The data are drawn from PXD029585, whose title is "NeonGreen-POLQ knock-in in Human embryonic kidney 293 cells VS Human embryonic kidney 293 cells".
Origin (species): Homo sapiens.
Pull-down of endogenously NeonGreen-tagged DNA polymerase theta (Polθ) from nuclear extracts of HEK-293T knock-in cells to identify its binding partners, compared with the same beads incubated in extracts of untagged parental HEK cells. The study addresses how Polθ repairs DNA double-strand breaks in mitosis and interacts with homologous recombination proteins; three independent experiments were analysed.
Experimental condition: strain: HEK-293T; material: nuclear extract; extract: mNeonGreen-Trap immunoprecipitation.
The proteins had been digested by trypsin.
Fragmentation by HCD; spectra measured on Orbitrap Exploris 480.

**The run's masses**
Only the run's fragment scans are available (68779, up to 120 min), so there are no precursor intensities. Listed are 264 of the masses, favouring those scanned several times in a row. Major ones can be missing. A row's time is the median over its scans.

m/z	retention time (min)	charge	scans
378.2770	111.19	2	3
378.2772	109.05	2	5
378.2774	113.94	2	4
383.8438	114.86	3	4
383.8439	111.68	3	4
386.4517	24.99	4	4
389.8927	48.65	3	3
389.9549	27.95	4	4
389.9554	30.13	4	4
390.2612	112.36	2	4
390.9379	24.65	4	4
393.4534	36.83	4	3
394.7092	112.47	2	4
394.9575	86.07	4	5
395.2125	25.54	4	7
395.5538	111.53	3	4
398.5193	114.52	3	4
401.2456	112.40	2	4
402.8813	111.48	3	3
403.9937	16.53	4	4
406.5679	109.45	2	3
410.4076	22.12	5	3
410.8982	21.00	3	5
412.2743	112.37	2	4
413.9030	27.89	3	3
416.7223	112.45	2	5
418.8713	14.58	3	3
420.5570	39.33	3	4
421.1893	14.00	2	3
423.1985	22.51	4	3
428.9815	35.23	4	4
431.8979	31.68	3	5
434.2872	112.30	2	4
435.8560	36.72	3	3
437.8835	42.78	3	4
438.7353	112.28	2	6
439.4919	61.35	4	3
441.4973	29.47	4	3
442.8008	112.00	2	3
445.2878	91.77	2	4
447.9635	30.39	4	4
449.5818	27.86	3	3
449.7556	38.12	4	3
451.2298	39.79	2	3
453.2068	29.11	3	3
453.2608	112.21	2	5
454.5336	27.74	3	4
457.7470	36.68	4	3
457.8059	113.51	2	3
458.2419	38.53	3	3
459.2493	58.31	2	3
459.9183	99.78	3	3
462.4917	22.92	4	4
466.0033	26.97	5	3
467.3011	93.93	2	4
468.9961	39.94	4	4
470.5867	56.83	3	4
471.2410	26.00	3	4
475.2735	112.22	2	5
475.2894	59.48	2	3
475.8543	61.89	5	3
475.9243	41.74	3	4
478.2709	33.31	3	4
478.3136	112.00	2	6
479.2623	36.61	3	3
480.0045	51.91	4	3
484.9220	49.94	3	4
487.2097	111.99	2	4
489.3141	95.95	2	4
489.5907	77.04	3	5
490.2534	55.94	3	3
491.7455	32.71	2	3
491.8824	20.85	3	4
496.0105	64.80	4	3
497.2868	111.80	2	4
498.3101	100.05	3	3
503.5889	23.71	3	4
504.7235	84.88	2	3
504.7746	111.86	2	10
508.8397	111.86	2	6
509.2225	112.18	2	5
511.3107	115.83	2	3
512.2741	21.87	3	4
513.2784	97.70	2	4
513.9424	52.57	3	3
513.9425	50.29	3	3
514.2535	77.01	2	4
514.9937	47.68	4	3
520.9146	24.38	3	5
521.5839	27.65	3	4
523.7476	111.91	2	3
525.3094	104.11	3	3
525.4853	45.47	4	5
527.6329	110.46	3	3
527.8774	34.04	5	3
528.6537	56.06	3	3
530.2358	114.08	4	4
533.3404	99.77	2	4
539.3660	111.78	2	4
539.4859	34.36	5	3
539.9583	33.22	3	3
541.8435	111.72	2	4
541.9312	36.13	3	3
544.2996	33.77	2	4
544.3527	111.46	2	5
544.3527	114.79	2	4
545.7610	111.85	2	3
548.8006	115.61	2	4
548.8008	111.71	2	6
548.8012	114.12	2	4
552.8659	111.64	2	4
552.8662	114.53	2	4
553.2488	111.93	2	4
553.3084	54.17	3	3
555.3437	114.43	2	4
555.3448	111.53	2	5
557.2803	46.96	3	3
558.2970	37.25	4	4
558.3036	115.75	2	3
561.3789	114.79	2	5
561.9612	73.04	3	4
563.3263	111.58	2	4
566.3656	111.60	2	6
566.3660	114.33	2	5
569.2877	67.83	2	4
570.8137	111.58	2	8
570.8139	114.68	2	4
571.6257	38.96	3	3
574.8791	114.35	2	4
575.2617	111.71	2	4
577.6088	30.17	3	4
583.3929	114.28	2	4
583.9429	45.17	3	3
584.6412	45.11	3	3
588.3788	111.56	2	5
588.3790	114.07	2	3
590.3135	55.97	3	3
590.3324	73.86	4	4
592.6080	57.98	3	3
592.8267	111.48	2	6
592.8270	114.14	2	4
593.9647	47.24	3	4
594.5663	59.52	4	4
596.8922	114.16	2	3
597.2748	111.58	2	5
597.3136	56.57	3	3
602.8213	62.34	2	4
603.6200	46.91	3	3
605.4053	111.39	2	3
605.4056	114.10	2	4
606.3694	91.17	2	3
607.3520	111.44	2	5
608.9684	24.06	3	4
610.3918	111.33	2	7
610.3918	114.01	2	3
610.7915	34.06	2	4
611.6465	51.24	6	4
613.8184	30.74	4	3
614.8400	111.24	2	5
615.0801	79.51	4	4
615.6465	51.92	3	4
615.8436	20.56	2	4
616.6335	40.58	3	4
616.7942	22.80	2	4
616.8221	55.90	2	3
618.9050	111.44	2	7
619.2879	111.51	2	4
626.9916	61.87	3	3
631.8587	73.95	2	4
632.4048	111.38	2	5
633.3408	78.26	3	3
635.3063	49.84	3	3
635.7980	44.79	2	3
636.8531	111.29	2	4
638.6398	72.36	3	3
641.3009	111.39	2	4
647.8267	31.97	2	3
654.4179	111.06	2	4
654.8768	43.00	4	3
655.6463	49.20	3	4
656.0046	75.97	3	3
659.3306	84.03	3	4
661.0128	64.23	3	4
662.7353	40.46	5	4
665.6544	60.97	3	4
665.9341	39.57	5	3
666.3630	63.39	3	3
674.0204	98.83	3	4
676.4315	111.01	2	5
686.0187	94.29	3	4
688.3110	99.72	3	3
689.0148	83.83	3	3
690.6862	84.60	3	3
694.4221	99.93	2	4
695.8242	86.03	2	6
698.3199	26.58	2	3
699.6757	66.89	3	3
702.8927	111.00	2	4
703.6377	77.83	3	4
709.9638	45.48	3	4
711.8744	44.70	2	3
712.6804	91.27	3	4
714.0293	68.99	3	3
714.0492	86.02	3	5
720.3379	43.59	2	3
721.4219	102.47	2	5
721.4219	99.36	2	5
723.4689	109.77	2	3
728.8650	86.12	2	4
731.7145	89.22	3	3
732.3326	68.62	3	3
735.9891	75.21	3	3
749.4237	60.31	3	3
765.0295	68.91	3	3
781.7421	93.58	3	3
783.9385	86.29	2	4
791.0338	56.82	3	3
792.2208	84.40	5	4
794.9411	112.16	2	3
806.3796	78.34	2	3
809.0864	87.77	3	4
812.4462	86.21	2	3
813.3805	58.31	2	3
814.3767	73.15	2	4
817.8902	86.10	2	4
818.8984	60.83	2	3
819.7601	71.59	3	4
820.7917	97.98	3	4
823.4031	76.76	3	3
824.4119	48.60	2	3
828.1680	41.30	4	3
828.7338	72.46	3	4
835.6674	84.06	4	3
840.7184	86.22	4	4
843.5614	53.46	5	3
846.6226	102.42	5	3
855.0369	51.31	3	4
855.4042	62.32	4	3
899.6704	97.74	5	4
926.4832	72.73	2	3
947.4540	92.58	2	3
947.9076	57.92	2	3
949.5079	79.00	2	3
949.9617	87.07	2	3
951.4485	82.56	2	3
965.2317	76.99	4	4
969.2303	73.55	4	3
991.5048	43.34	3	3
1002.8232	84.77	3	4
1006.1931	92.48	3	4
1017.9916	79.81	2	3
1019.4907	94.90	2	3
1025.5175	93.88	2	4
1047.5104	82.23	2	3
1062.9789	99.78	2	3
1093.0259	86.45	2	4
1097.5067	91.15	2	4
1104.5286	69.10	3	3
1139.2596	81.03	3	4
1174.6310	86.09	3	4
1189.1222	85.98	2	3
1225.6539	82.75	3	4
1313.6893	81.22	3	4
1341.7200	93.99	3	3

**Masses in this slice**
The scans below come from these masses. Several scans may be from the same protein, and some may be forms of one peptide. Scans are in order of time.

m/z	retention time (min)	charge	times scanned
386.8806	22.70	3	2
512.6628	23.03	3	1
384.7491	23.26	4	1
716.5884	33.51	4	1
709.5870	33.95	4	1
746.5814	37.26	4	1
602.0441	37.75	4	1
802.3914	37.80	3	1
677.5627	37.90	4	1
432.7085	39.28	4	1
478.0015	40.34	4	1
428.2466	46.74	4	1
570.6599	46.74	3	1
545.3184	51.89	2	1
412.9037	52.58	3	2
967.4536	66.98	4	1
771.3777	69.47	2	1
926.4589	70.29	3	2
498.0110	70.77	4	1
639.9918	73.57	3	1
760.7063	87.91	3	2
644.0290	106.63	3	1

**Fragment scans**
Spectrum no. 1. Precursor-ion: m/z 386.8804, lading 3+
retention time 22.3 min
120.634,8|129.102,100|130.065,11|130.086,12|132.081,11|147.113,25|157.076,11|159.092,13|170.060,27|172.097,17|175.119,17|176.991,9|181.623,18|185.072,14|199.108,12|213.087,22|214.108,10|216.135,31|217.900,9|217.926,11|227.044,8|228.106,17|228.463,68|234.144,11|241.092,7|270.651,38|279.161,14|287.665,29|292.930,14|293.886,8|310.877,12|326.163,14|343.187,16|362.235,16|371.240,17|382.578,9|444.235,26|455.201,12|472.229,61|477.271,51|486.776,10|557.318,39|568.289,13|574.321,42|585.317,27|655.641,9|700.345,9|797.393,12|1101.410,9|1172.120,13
Proposed peptide: WRELPDSKK 99%
Source protein: Transcription factor A, mitochondrial (TFAM, Q00059)
Marked peaks: y(1)-18 129.102; b(3) 472.229; y(4) 477.271; y(5) 574.321; a(4) 557.318; int. SK 216.135; y(5)(2+) 287.665; b(4) 585.317; a(3) 444.235; y(1) 147.113; int. PD 213.087; y(3)(2+) 181.623; b(2)(2+) 172.097; b(3)-17(2+) 228.106; y(3) 362.235; b(2) 343.187; b(2)-17 326.163; imm W 159.092; b(4)-17 568.289; y(1)-17 130.086; b(3)-17 455.201; b(6) 797.393; y(8)(2+) 486.776

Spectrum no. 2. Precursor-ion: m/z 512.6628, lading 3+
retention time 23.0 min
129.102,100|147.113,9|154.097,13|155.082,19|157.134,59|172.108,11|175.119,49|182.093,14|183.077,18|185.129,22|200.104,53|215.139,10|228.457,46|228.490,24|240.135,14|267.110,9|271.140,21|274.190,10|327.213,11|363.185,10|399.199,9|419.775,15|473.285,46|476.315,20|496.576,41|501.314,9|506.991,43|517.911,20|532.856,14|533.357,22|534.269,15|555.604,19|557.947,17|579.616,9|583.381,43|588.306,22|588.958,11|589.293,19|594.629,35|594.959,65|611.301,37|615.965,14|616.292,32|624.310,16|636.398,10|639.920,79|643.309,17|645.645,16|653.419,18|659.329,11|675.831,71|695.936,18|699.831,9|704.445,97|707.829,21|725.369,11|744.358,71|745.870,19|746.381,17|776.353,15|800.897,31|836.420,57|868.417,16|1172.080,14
Proposed peptide: KELTLLGKPKRPR 99%
Source protein: Transcription factor A, mitochondrial (TFAM, Q00059)
Marked peaks: y(12)(2+) 704.445; y(11)(2+) 639.920; y(1) 175.119; y(10)(2+) 583.381; parent-17(3+) 506.991; y(8)(2+) 476.315; y(12)-17(2+) 695.936; y(5) 653.419; y(7)(2+) 419.775; y(9)(2+) 532.856; b(2)-18 240.135; y(5)(2+) 327.213; y(5)-17 636.398

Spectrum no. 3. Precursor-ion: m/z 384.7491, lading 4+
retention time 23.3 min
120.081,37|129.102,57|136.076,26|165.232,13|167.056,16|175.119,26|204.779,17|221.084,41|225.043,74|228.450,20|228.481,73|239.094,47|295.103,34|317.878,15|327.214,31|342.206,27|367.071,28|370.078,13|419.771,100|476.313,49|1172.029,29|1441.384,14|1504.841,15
The same neutral mass as scan 2, in a different charge state and at about the same time. Shared peaks include scan 2's y(1), y(5)(2+), y(7)(2+) and y(8)(2+).
Proposed peptide: KELTLLGKPKRPR 90%
Source protein: Transcription factor A, mitochondrial (TFAM, Q00059)
Marked peaks: y(7)(2+) 419.771; y(8)(2+) 476.313; y(5)(2+) 327.214; y(1) 175.119; y(8)(3+) 317.878

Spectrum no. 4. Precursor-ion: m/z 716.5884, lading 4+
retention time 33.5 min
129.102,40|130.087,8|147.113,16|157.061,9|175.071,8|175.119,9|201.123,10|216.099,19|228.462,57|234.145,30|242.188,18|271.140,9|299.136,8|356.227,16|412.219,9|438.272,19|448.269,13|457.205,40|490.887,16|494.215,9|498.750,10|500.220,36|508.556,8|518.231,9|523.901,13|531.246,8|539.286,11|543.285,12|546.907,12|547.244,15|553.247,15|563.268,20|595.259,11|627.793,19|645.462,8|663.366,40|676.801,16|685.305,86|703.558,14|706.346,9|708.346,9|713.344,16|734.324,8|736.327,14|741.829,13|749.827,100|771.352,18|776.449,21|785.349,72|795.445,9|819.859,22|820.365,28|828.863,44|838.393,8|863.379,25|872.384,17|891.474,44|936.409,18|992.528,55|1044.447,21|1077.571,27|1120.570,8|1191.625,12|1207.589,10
Proposed peptide: RGLRDSHSSEEDEASSQTDLSQTISK 99%
Source protein: Torsin-1A-interacting protein 1 (TOR1AIP1, Q5JTV8)
Marked peaks: b(13)(2+) 749.827; b(12)(2+) 685.305; b(14)(2+) 785.349; y(9) 992.528; b(15)(2+) 828.863; y(8) 891.474; y(1)-18 129.102; y(6) 663.366; b(12)(3+) 457.205; b(13)(3+) 500.220; y(2) 234.145; b(15)-18(2+) 13C 820.365; b(16)-18(2+) 863.379; b(15)-18(2+) 819.859; b(19)(2+) 1044.447; y(7) 776.449; b(10)(2+) 563.268; int. SQ 216.099; b(11)(2+) 627.793; b(17)(2+) 936.409; b(16)(2+) 872.384; y(1) 147.113; b(12)-17(2+) 676.801; y(4) 448.269; b(14)(3+) 523.901; b(9)(2+) 498.750; int. LS 201.123; int. SS-18 157.061; y(10) 1120.570; b(20)(3+) 734.324; y(1)-17 130.087; int. SS 175.071

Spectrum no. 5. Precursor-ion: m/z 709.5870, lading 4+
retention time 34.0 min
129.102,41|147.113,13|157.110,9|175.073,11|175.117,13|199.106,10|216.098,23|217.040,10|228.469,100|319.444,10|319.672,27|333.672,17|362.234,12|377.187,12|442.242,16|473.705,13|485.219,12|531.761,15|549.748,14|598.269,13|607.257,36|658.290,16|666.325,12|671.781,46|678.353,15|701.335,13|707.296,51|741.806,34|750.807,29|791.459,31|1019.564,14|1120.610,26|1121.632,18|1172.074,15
Proposed peptide: GLRDSHSSEEDEASSQTDLSQTISKK 99%
Source protein: Torsin-1A-interacting protein 1 (TOR1AIP1, Q5JTV8)
Marked peaks: b(13)(2+) 707.296; b(12)(2+) 671.781; y(1)-18 129.102; b(11)(2+) 607.257; b(14)-18(2+) 741.806; y(7) 791.459; b(14)(2+) 750.807; y(10) 1120.610; int. SQ 216.098; b(6)(2+) 333.672; b(4) 442.242; b(10)(2+) 549.748; y(9) 1019.564; y(1) 147.113; b(7)(2+) 377.187; y(3) 362.234; b(6) 666.325; b(9)(2+) 485.219; int. SS 175.073

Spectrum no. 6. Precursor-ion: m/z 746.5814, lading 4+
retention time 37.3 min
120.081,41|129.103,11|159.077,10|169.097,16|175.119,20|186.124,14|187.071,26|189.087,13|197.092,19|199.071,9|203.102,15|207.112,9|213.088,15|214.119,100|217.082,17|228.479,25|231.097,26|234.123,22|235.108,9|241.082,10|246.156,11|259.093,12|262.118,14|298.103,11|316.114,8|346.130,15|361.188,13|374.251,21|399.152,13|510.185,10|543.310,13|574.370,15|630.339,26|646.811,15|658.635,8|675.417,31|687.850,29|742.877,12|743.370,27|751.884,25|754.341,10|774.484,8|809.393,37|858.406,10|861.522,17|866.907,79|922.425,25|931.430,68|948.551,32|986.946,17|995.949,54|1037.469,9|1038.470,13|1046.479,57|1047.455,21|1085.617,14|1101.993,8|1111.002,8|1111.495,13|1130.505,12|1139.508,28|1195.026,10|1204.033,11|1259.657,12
Proposed peptide: VNFSEEGETEEDDQDSSHSSVTTVKAR 99%
Source protein: Torsin-1A-interacting protein 1 (TOR1AIP1, Q5JTV8)
Marked peaks: b(2) 214.119; y(16)(2+) 866.907; y(17)(2+) 931.430; y(19)(2+) 1046.479; y(18)(2+) 995.949; imm F 120.081; y(15)(2+) 809.393; y(9) 948.551; y(6) 675.417; y(13)(2+) 687.850; y(21)(2+) 1139.508; y(14)-17(2+) 743.370; y(12)(2+) 630.339; int. EG 187.071; int. ET 231.097; y(14)(2+) 751.884; y(17)-18(2+) 922.425; int. NF-28 234.123; y(3) 374.251; y(1) 175.119; b(2)-17 197.092; y(8) 861.522; int. SE 217.082; y(18)-18(2+) 986.946; int. TT 203.102; y(5) 574.370; int. ET-18 213.088; y(10) 1085.617; a(2) 186.124; int. NF 262.118; b(3) 361.188; int. SE-28 189.087; y(20)(2+) 13C 1111.495; y(10)(2+) 543.310; y(21)-18(2+) 1130.505; y(14)-18(2+) 742.877; int. EE 259.093; y(12) 1259.657; y(22)(2+) 1204.033; y(2) 246.156; int. EEG-18 298.103; int. EG-28 159.077; int. EE-18 241.082; y(16)-17(2+) 858.406; y(22)-18(2+) 1195.026; int. FS 235.108; y(19)-18(2+) 1037.469; int. SE-18 199.071; int. FS-28 207.112; y(20)(2+) 1111.002; int. EEG 316.114; y(7) 774.484; y(20)-18(2+) 1101.993

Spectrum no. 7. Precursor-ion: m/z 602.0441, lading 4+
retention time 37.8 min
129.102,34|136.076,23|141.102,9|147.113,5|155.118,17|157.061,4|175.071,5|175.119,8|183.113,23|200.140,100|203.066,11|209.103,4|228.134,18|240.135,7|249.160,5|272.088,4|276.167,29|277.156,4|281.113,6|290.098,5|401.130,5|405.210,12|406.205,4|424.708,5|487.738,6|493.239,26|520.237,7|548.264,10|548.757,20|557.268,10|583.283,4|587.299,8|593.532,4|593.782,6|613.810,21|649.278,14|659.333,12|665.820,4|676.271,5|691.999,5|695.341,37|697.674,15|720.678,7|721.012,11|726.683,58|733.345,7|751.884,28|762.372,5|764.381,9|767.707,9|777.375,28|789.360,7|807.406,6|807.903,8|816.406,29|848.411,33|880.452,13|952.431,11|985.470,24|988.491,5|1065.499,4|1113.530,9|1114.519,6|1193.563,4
Proposed peptide: NLSDSEKELYIQHAKEDETR 99%
Source protein: Transcription factor A, mitochondrial (TFAM, Q00059)
Marked peaks: a(2) 200.140; y(18)(3+) 726.683; y(11)(2+) 695.341; y(7) 848.411; y(2) 276.167; y(13)(2+) 816.406; y(12)(2+) 751.884; y(6) 777.375; y(8)(2+) 493.239; y(8) 985.470; imm Y 136.076; y(10)(2+) 613.810; y(9)-17(2+) 548.757; b(2) 228.134; y(17)(3+) 697.674; y(5) 649.278; y(14)(2+) 880.452; y(16)(3+) 659.333; y(3) 405.210; int. SD 203.066; y(9)(2+) 557.268; y(9)-18(2+) 548.264; y(9) 1113.530; y(19)(3+) 764.381; y(13)-18(2+) 13C 807.903; y(14)(3+) 587.299; y(1) 175.119; y(4) 520.237; y(13)-18(2+) 807.406; y(7)(2+) 424.708; int. SDS 290.098; int. LY-28 249.160; int. SD-28 175.071; y(16)(2+) 988.491; int. LY 277.156; b(18)(2+) 1065.499; int. HA 209.103; int. SDS-18 272.088

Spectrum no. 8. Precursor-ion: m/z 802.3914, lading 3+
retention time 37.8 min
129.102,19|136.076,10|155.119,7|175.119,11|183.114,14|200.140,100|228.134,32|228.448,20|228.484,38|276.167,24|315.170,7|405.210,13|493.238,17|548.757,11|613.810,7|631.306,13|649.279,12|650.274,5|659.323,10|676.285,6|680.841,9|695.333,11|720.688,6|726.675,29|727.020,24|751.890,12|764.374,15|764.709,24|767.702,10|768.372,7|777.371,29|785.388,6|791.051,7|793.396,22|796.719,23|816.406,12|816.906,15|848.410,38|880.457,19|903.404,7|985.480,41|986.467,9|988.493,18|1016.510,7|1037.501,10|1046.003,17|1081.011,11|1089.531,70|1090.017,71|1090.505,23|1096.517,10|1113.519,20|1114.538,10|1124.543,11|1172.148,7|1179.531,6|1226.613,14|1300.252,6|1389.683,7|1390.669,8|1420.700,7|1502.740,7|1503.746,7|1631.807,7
Same neutral mass as scan 7, in a different charge state and at about the same time. Shared peaks include that scan's y(9), y(10)(2+), y(11)(2+), y(12)(2+), y(13)(2+), y(14)(2+), y(16)(2+) and y(19)(3+).
Proposed peptide: NLSDSEKELYIQHAKEDETR 99%
Source protein: Transcription factor A, mitochondrial (TFAM, Q00059)
Marked peaks: a(2) 200.140; y(18)(2+) 1089.531; y(8) 985.480; y(7) 848.410; b(2) 228.134; y(6) 777.371; y(19)(3+) 13C 764.709; y(2) 276.167; parent-17(3+) 796.719; y(9) 1113.519; y(14)(2+) 880.457; y(16)(2+) 988.493; y(17)(2+) 1046.003; y(8)(2+) 493.238; y(13)(2+) 13C 816.906; y(19)(3+) 764.374; y(10) 1226.613; y(3) 405.210; y(5) 649.279; y(13)(2+) 816.406; y(12)(2+) 751.890; y(9)-17(2+) 548.757; y(1) 175.119; y(11)(2+) 695.333; y(18)-17(2+) 1081.011; y(9)-17 1096.517; imm Y 136.076; y(17)-17(2+) 1037.501; y(12) 13C 1503.746; b(3) 315.170; y(12) 1502.740; y(13) 1631.807; b(12) 1420.700; y(11) 1389.683; y(10)(2+) 613.810; b(8) 903.404

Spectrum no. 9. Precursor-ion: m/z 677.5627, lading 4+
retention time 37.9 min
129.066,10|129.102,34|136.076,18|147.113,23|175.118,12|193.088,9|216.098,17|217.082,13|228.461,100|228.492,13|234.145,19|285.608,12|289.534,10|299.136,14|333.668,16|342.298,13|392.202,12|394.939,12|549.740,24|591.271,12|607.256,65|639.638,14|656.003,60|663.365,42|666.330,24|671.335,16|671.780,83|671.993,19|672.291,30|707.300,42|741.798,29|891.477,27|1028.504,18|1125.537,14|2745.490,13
Compared with scan 5, the neutral mass is about 128.10 Da lighter. Recurring here: scan 5's b(6), b(6)(2+), b(10)(2+), b(11)(2+), b(12)(2+), b(13)(2+) and y(1). Shifted by that mass: that scan's y(3) to 234.145 (y(2) here), y(7) to 663.365 (y(6) here), y(9) to 891.477 (y(8) here).
Proposed peptide: GLRDSHSSEEDEASSQTDLSQTISK 90%
Source protein: Torsin-1A-interacting protein 1 (TOR1AIP1, Q5JTV8)
Marked peaks: b(12)(2+) 671.780; b(11)(2+) 607.256; b(13)(2+) 707.300; y(6) 663.365; y(1)-18 129.102; b(14)-18(2+) 741.798; y(8) 891.477; b(10)(2+) 549.740; b(6) 666.330; y(1) 147.113; y(2) 234.145; int. SQ 216.098; b(6)(2+) 333.668; int. SE 217.082

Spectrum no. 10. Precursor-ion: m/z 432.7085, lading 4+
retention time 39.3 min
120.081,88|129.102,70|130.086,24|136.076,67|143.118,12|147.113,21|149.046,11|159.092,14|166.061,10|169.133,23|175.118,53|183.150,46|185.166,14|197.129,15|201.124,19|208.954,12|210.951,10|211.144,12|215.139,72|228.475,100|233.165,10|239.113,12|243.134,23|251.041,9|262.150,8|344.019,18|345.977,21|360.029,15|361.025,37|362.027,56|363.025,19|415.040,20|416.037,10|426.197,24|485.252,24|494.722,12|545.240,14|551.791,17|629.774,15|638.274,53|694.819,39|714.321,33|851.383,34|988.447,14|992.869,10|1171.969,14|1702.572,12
Proposed peptide: LEPLGETHHNDFYR 99%
Source protein: ADP-ribosylation factor-like protein 13B (ARL13B, Q3SXY8)
Marked peaks: imm F 120.081; a(2) 215.139; imm Y 136.076; y(1) 175.118; y(10)(2+) 638.274; int. PL-28 183.150; y(11)(2+) 694.819; y(6) 851.383; y(5) 714.321; y(3) 485.252; y(6)(2+) 426.197; b(2) 243.134; y(10)-17(2+) 629.774; y(7) 988.447; y(8)(2+) 545.240; int. PL 211.144; int. TH 239.113; y(7)(2+) 494.722

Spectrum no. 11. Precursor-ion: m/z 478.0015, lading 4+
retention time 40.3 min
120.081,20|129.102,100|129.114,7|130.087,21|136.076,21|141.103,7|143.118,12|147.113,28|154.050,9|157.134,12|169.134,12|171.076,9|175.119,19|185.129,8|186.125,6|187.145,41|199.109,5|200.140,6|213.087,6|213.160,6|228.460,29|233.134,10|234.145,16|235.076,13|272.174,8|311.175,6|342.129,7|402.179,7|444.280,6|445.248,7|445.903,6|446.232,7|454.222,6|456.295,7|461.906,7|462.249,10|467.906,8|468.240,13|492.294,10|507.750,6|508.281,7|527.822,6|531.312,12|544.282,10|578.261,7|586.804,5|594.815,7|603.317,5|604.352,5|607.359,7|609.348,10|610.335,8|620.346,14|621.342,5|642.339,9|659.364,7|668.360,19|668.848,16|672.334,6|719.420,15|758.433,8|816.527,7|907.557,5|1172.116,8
Proposed peptide: M(ox)LNAKPEDVHVQSPLSK 99%
Source protein: Sentrin-specific protease 7 (SENP7, Q9BQF6)
Marked peaks: y(1)-18 129.102; y(1) 147.113; y(1)-17 130.087; y(12)(2+) 668.360; y(2) 234.145; y(5) 531.312; a(2) 233.134; y(6)-17 642.339; y(7) 758.433; b(6)-64 607.359; y(6) 659.364; y(4) 444.280; b(9)(2+) 507.750; y(12)(3+) 445.903

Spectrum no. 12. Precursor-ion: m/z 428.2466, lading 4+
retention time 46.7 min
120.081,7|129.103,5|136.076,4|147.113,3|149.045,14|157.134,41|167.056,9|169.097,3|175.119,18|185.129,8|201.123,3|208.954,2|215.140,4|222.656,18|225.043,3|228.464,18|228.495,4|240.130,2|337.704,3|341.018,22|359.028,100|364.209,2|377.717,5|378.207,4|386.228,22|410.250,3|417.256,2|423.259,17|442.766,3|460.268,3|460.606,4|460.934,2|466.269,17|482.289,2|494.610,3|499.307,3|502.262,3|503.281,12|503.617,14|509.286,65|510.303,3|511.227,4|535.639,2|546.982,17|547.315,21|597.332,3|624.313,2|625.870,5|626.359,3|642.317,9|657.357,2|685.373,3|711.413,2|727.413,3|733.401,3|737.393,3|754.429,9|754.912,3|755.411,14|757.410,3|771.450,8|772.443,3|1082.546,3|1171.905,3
Proposed peptide: ALEENRLIPTELRR 99%
Source protein: U3 small nucleolar ribonucleoprotein protein IMP4 (IMP4, Q96G21)
Marked peaks: y(12)(3+) 509.286; a(2) 157.134; y(6)(2+) 386.228; y(13)(3+) 13C 547.315; y(3)(2+) 222.656; y(1) 175.119; y(10)(3+) 423.259; y(11)(3+) 466.269; y(13)(3+) 546.982; y(6)-17 754.429; y(6) 771.450; b(2) 185.129; y(6)-17(2+) 377.717; y(10)-17(2+) 625.870; y(8)(2+) 499.307; y(7)(2+) 442.766; y(12)-17(2+) 754.912; int. PTELR 597.332; y(5)(2+) 337.704

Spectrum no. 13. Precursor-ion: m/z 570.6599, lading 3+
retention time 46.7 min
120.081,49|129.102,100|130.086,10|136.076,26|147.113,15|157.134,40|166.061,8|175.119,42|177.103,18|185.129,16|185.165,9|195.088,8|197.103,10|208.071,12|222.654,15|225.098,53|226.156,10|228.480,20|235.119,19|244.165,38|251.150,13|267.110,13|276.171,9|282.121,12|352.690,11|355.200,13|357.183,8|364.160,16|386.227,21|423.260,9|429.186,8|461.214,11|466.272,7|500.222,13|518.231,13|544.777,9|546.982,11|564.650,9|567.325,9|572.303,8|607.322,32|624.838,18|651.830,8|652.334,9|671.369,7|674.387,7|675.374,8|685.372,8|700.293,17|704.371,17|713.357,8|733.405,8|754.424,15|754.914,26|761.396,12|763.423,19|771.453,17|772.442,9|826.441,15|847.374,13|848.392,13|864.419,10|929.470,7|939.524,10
Same neutral mass as scan 12, at another charge and at about the same time. The peaks in common include that scan's b(2), y(1), y(3)(2+), y(6), y(6)(2+), y(11)(3+) and y(13)(3+).
Proposed peptide: ALEENRLIPTELRR 99%
Source protein: U3 small nucleolar ribonucleoprotein protein IMP4 (IMP4, Q96G21)
Marked peaks: y(1) 175.119; a(2) 157.134; y(12)-17(2+) 754.914; y(6)(2+) 386.227; y(12)(2+) 763.423; b(11)-18(2+) 624.838; y(6) 771.453; b(2) 185.129; y(3)(2+) 222.654; y(6)-17 754.424; b(7) 826.441; y(13)(3+) 546.982; b(8) 939.524; parent-18(3+) 564.650; b(6) 713.357; b(6)(2+) 357.183; y(5) 674.387; y(11)(3+) 466.272
Looks chimeric with: SHGFAAEFKLVDQSGPPHEPK (4+, m/z 570.29): y(1) 147.113; b(2) 225.098; y(2) 244.165; b(3) 282.121; b(4) 429.186; b(5) 500.222; y(5) 607.322; y(6) 704.371; y(7) 761.396; b(8) 847.374

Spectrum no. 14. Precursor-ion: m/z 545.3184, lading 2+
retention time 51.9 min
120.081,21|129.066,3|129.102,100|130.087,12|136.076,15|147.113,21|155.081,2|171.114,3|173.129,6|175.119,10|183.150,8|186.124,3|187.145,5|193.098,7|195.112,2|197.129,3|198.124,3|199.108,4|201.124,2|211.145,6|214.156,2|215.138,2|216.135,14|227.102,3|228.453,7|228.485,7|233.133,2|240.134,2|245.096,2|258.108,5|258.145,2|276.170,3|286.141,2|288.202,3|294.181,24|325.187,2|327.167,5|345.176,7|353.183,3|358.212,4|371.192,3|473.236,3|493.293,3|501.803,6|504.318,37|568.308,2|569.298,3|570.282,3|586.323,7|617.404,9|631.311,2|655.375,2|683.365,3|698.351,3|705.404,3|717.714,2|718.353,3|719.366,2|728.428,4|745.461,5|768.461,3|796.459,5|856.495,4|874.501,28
Proposed peptide: SKEQLPIFK 99%
Source protein: Transcription factor A, mitochondrial (TFAM, Q00059)
Marked peaks: y(1)-18 129.102; y(4) 504.318; y(7) 874.501; y(2) 294.181; y(1) 147.113; imm F 120.081; b(2) 216.135; y(1)-17 130.087; y(5) 617.404; int. LP-28 183.150; b(5) 586.323; b(3) 345.176; int. LP 211.145; y(8)(2+) 501.803; b(3)-18 327.167; y(6) 745.461; b(7) 796.459; int. EQ 258.108; y(6)-17 728.428; b(2)-17 199.108; y(7)-18 856.495; int. PIF 358.212; b(2)-18 198.124; y(2)-18 276.170; int. EQL-18 353.183; int. EQL 371.192; b(4) 473.236; y(8)-17(2+) 493.293; b(5)-17 569.298; a(7) 768.461; int. KE 258.145; int. KE-18 240.134; b(5)-18 568.308

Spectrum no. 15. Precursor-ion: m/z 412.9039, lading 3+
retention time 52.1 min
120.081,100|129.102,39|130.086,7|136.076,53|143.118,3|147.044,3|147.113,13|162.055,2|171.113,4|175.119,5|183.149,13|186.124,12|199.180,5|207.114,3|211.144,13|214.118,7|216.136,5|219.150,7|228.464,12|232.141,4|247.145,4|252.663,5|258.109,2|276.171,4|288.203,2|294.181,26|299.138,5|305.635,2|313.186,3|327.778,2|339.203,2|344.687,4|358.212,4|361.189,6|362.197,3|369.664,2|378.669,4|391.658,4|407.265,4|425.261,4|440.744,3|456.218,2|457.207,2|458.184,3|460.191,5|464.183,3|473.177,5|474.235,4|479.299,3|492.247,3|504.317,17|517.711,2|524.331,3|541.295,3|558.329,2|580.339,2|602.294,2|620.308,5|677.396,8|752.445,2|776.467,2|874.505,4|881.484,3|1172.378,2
Compared with scan 14, this peptide measures about 147.07 Da heavier. Shared peaks include scan 14's y(1), y(2), y(4) and y(7). Moved by the same mass: that scan's b(3) to 492.247 (b(4) here), b(4) to 620.308 (b(5) here).
Proposed peptide: FSKEQLPIFK 99%
Source protein: Transcription factor A, mitochondrial (TFAM, Q00059)
Marked peaks: imm F 120.081; y(1)-18 129.102; y(2) 294.181; y(4) 504.317; y(1) 147.113; y(1)-17 130.086; y(4)(2+) 252.663; b(5) 620.308; y(3) 407.265; y(7) 874.505; b(4)-18 474.235; int. PIF 358.212; y(2)-18 276.171; a(2) 207.114; b(4) 492.247; b(5)-18 602.294; int. QLP 339.203
Looks chimeric with: FVNVVPTFGKK (3+, m/z 412.58): b(2) 247.145; b(3) 361.189; y(4) 479.299; y(6) 677.396; y(7) 776.467

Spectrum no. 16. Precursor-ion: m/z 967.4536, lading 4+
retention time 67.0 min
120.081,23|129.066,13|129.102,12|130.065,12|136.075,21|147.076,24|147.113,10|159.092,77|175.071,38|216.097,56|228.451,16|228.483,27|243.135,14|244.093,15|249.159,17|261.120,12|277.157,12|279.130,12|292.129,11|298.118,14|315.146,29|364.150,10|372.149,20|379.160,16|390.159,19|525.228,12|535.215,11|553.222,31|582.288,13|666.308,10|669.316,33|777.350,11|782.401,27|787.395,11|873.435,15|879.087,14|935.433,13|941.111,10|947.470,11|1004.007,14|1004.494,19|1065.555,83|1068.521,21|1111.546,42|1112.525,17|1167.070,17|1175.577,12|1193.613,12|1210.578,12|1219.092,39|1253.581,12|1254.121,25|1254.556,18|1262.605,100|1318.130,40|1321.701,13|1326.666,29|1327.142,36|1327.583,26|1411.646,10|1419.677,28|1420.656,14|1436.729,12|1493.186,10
Proposed peptide: SSSQYIESFWQSSQSQNFTAHDKQPSVLSSGYQK 99%
Source protein: Torsin-1A-interacting protein 1 (TOR1AIP1, Q5JTV8)
Marked peaks: y(23)(2+) 1262.605; y(10) 1065.555; imm W 159.092; int. SQ 216.097; y(20)(2+) 1111.546; y(24)-17(2+) 1318.130; y(22)(2+) 1219.092; b(2) 175.071; y(6) 669.316; b(5) 553.222; int. WQ 315.146; y(25)(2+) 1419.677; y(7) 782.401; a(2) 147.076; imm F 120.081; imm Y 136.075; b(4)-18 372.149; b(4) 390.159; y(21)-17(2+) 1167.070; int. YI-28 249.159; int. SQY 379.160; y(16)(2+) 873.435; b(3)-18 244.093; int. IE 243.135; y(18)(2+) 1004.007; y(12) 1321.701; y(5) 582.288; y(22)-17(2+) 1210.578; y(1)-18 129.102; y(11) 1193.613; int. YI 277.157; y(13) 1436.729; a(5) 525.228; y(23)-18(2+) 1253.581; y(21)(2+) 1175.577; b(5)-18 535.215; int. QY 292.129; b(7)-18 777.350; y(14)(2+) 787.395; b(6) 666.308; y(26)(2+) 1493.186; int. ESF 364.150; y(1) 147.113

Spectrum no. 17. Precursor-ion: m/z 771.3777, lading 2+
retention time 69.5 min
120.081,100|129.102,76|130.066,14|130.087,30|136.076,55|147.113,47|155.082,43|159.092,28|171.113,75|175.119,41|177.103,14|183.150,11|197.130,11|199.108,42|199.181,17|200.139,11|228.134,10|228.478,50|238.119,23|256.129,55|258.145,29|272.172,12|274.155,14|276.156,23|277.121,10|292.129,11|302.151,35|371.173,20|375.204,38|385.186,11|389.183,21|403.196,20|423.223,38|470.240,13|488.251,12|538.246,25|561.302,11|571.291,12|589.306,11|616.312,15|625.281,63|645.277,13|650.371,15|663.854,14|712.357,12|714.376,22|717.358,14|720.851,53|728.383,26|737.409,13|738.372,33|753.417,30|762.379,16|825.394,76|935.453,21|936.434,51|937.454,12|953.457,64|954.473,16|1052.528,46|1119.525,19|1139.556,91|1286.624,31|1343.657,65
Proposed peptide: TPGFSVQSISDFEK 99%
Source protein: Protein AATF (AATF, Q9NY61)
Marked peaks: imm F 120.081; y(10) 1139.556; y(1)-18 129.102; y(7) 825.394; a(2) 171.113; y(12) 1343.657; y(8) 953.457; y(5) 625.281; b(3) 256.129; y(13)(2+) 720.851; y(8)-17 936.434; y(1) 147.113; y(9) 1052.528; int. PG 155.082; b(2) 199.108; a(4) 375.204; y(3) 423.223; int. PGF 302.151; y(6) 738.372; y(11) 1286.624; y(1)-17 130.087; y(2)-18 258.145; y(4) 538.246; b(3)-18 238.119; y(2) 276.156; y(8)-18 935.453; int. PGFS 389.183; b(4) 403.196; b(11) 1119.525; parent-18(2+) 762.379; int. PGFSVQ 616.312; b(7) 717.358; b(6)-18 571.291; int. PGFSV 488.251; int. GFS 292.129; b(6) 589.306; b(4)-18 385.186; a(6) 561.302; a(3) 228.134

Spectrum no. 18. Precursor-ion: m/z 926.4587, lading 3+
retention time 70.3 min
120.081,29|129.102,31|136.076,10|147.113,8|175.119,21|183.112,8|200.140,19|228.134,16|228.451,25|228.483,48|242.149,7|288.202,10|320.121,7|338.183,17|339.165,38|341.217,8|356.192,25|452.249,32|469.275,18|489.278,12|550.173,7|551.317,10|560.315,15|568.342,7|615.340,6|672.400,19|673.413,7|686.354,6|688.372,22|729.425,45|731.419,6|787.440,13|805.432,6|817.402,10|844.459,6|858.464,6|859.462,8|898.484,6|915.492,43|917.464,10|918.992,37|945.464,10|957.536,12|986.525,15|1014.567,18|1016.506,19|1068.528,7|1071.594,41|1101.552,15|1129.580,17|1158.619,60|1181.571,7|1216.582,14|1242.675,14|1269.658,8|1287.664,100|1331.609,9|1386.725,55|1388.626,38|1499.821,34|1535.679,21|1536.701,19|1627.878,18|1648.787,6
Proposed peptide: AKTGGTVSDQALLFGDDDAGEGPSSLIR 99%
Source protein: ATP-dependent RNA helicase DDX24 (DDX24, Q9GZR7)
Marked peaks: y(7) 729.425; y(9) 915.492; y(14) 1388.626; imm F 120.081; y(1) 175.119; y(15) 1535.679; b(11) 1016.506; y(6) 672.400; b(2) 200.140; b(12) 1129.580; y(10) 986.525; y(11) 1101.552; y(12) 1216.582; b(13) 1242.675; y(2) 288.202; a(10) 917.464; b(9) 817.402; b(10) 945.464; y(13) 1331.609; b(2)-17 183.112; int. FGD 320.121; y(16) 1648.787; y(8) 858.464; b(14)-18(2+) 686.354; b(7) 615.340

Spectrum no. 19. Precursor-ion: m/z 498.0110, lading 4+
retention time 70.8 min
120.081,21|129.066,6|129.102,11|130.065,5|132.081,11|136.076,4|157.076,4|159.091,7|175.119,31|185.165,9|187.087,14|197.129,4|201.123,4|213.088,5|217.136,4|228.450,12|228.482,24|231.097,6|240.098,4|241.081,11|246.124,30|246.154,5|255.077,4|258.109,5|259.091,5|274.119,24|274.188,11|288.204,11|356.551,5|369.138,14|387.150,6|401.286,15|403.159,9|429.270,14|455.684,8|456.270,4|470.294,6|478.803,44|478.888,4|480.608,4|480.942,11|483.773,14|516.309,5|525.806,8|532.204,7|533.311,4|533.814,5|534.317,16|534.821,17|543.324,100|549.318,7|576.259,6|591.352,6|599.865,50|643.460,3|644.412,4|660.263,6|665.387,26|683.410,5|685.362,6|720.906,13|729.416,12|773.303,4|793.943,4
Proposed peptide: SWEEQMIEVGRKDLLR 99%
Source protein: Transcription factor A, mitochondrial (TFAM, Q00059)
Marked peaks: y(9)(2+) 543.324; y(10)(2+) 599.865; y(8)(2+) 478.803; y(1) 175.119; a(2) 246.124; y(11)(2+) 665.387; b(2) 274.119; y(9)-18(2+) 13C 534.821; y(9)-18(2+) 534.317; y(3) 401.286; int. EEQ-18 369.138; y(7)(2+) 429.270; y(12)-17(2+) 720.906; y(12)(2+) 729.416; y(2) 288.204; int. EE-18 241.081; b(3) 403.159; imm W 159.091; b(4) 532.204; int. EEQ 387.150; b(5) 660.263; y(8)-17(2+) 470.294; int. EE-28 231.097; y(10)-17(2+) 591.352; int. EE 259.091; int. EQ 258.109; y(4) 516.309; int. EQ-18 240.098; y(13)(2+) 793.943; y(5) 644.412

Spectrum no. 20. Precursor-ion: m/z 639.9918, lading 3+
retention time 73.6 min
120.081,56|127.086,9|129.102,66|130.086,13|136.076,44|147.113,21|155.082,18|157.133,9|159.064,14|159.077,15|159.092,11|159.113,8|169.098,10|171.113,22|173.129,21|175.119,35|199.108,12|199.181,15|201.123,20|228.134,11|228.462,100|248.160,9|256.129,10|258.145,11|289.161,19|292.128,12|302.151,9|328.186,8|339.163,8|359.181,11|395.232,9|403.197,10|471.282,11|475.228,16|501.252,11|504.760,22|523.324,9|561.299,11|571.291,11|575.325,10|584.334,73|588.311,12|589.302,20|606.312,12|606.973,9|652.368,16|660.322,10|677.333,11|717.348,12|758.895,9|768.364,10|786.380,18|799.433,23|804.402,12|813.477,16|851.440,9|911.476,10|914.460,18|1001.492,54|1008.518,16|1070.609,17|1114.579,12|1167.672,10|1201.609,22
Against scan 17, the neutral mass is about 376.21 Da heavier. Shared peaks include that scan's b(2), b(3), b(4), b(6), b(7) and y(1). Shifted by that mass: scan 17's y(2) to 652.368 (y(5) here), y(3) to 799.433 (y(6) here), y(4) to 914.460 (y(7) here), y(5) to 1001.492 (y(8) here), y(6) to 1114.579 (y(9) here).
Proposed peptide: TPGFSVQSISDFEKFTK 99%
Source protein: Protein AATF (AATF, Q9NY61)
Marked peaks: y(1)-18 129.102; imm F 120.081; y(8) 1001.492; y(6) 799.433; a(2) 171.113; y(10) 1201.609; y(1) 147.113; b(6) 589.302; b(8)-18 786.380; y(7) 914.460; y(5) 652.368; y(1)-17 130.086; b(2) 199.108; y(16)(3+) 606.312; int. GFS 292.128; y(9) 1114.579; b(7) 717.348; a(6) 561.299; y(8)(2+) 501.252; a(3) 228.134; b(6)-18 571.291; b(3) 256.129; b(4) 403.197; int. PGF 302.151; y(4) 523.324; y(2) 248.160; y(3) 395.232

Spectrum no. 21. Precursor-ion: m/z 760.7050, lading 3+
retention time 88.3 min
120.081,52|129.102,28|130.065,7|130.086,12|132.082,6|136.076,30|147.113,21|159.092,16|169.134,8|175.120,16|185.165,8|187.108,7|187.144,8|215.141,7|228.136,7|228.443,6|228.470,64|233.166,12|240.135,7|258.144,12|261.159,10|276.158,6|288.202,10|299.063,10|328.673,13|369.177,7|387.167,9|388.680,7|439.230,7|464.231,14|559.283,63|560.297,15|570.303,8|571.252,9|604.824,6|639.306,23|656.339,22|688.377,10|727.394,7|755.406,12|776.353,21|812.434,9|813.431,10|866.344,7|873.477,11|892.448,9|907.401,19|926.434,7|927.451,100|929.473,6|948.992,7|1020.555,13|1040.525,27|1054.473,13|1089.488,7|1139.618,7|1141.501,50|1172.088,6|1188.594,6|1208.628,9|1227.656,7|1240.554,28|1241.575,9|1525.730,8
Proposed peptide: SRVTDPVGDIVSFMHSFEEK 99%
Source protein: FAS-associated factor 2 (FAF2, Q96CS3)
Marked peaks: b(9) 927.451; b(5) 559.283; imm F 120.081; y(9) 1141.501; y(10) 1240.554; y(1)-18 129.102; b(10) 1040.525; y(5) 639.306; b(6) 656.339; y(6) 776.353; y(1) 147.113; y(7) 907.401; b(9)(2+) 464.231; b(6)(2+) 328.673; y(8) 1054.473; y(2)-18 258.144; b(7) 755.406; y(1)-17 130.086; b(8) 13C 813.431; b(8) 812.434; b(12)-18 1208.628; y(9)(2+) 571.252; b(11)(2+) 570.303; int. DPVG 369.177; y(6)(2+) 388.680; int. VS 187.108; b(11) 1139.618; y(2) 276.158; b(12)-18(2+) 604.824

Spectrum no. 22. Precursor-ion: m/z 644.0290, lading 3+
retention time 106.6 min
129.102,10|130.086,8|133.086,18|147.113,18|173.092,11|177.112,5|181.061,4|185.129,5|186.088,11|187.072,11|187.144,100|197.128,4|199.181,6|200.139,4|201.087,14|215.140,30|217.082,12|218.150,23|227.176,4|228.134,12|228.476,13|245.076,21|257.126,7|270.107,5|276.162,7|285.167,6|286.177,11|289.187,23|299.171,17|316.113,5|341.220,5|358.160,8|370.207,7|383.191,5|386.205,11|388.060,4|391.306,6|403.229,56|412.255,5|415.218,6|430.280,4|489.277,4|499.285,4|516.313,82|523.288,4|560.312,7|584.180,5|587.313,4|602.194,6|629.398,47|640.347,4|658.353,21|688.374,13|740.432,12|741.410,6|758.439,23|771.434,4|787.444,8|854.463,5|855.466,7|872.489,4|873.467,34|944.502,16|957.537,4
Proposed peptide: ESAAVTLTTLPSELLLDR as its M+1 isotope 70%
Source protein: Muscle, skeletal receptor tyrosine-protein kinase (MUSK, O15146), if the peptide is right
Marked peaks: y(4) 516.313; y(3) 403.229; y(5) 629.398; y(6) 758.439; y(6)-18 740.432; b(2) 217.082; y(3)-17 386.205; y(6)-17 741.410; b(3)-18 270.107; y(4)-17 499.285

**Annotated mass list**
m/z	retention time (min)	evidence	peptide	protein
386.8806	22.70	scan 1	WRELPDSKK	TFAM
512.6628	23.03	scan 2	KELTLLGKPKRPR	TFAM
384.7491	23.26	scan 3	KELTLLGKPKRPR	TFAM
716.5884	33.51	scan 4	RGLRDSHSSEEDEASSQTDLSQTISK	TOR1AIP1
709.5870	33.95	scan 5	GLRDSHSSEEDEASSQTDLSQTISKK	TOR1AIP1
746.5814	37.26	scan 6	VNFSEEGETEEDDQDSSHSSVTTVKAR	TOR1AIP1
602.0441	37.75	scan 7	NLSDSEKELYIQHAKEDETR	TFAM
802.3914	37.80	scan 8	NLSDSEKELYIQHAKEDETR	TFAM
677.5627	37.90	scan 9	GLRDSHSSEEDEASSQTDLSQTISK	TOR1AIP1
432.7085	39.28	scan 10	LEPLGETHHNDFYR	ARL13B
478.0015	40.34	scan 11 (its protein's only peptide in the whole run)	M(ox)LNAKPEDVHVQSPLSK	SENP7 (rests on one peptide)
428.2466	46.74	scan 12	ALEENRLIPTELRR	IMP4
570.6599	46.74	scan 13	ALEENRLIPTELRR	IMP4
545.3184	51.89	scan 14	SKEQLPIFK	TFAM
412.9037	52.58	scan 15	FSKEQLPIFK	TFAM
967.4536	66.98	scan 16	SSSQYIESFWQSSQSQNFTAHDKQPSVLSSGYQK	TOR1AIP1
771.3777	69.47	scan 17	TPGFSVQSISDFEK	AATF
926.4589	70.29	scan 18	AKTGGTVSDQALLFGDDDAGEGPSSLIR	DDX24
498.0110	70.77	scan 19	SWEEQMIEVGRKDLLR	TFAM
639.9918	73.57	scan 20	TPGFSVQSISDFEKFTK	AATF
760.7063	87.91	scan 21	SRVTDPVGDIVSFMHSFEEK	FAF2
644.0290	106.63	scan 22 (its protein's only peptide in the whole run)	ESAAVTLTTLPSELLLDR as its M+1 isotope (uncertain)	MUSK, if the peptide is right (rests on one peptide)

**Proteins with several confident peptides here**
- Scans 1, 2, 3, 7, 8, 14, 15 and 19: 6 peptides of Transcription factor A, mitochondrial (TFAM, Q00059). These scans cover residues 60-69, 88-96, 147-159, 191-210 and 217-232 of its 246 residues.
- Scans 4, 5, 6, 9 and 16: 5 peptides of Torsin-1A-interacting protein 1 (TOR1AIP1, Q5JTV8). These scans cover residues 149-175, 212-238 and 252-285 of its 583 residues.
- Scans 17 and 20: 2 peptides of Protein AATF (AATF, Q9NY61). These scans cover residues 146-162 of its 560 residues.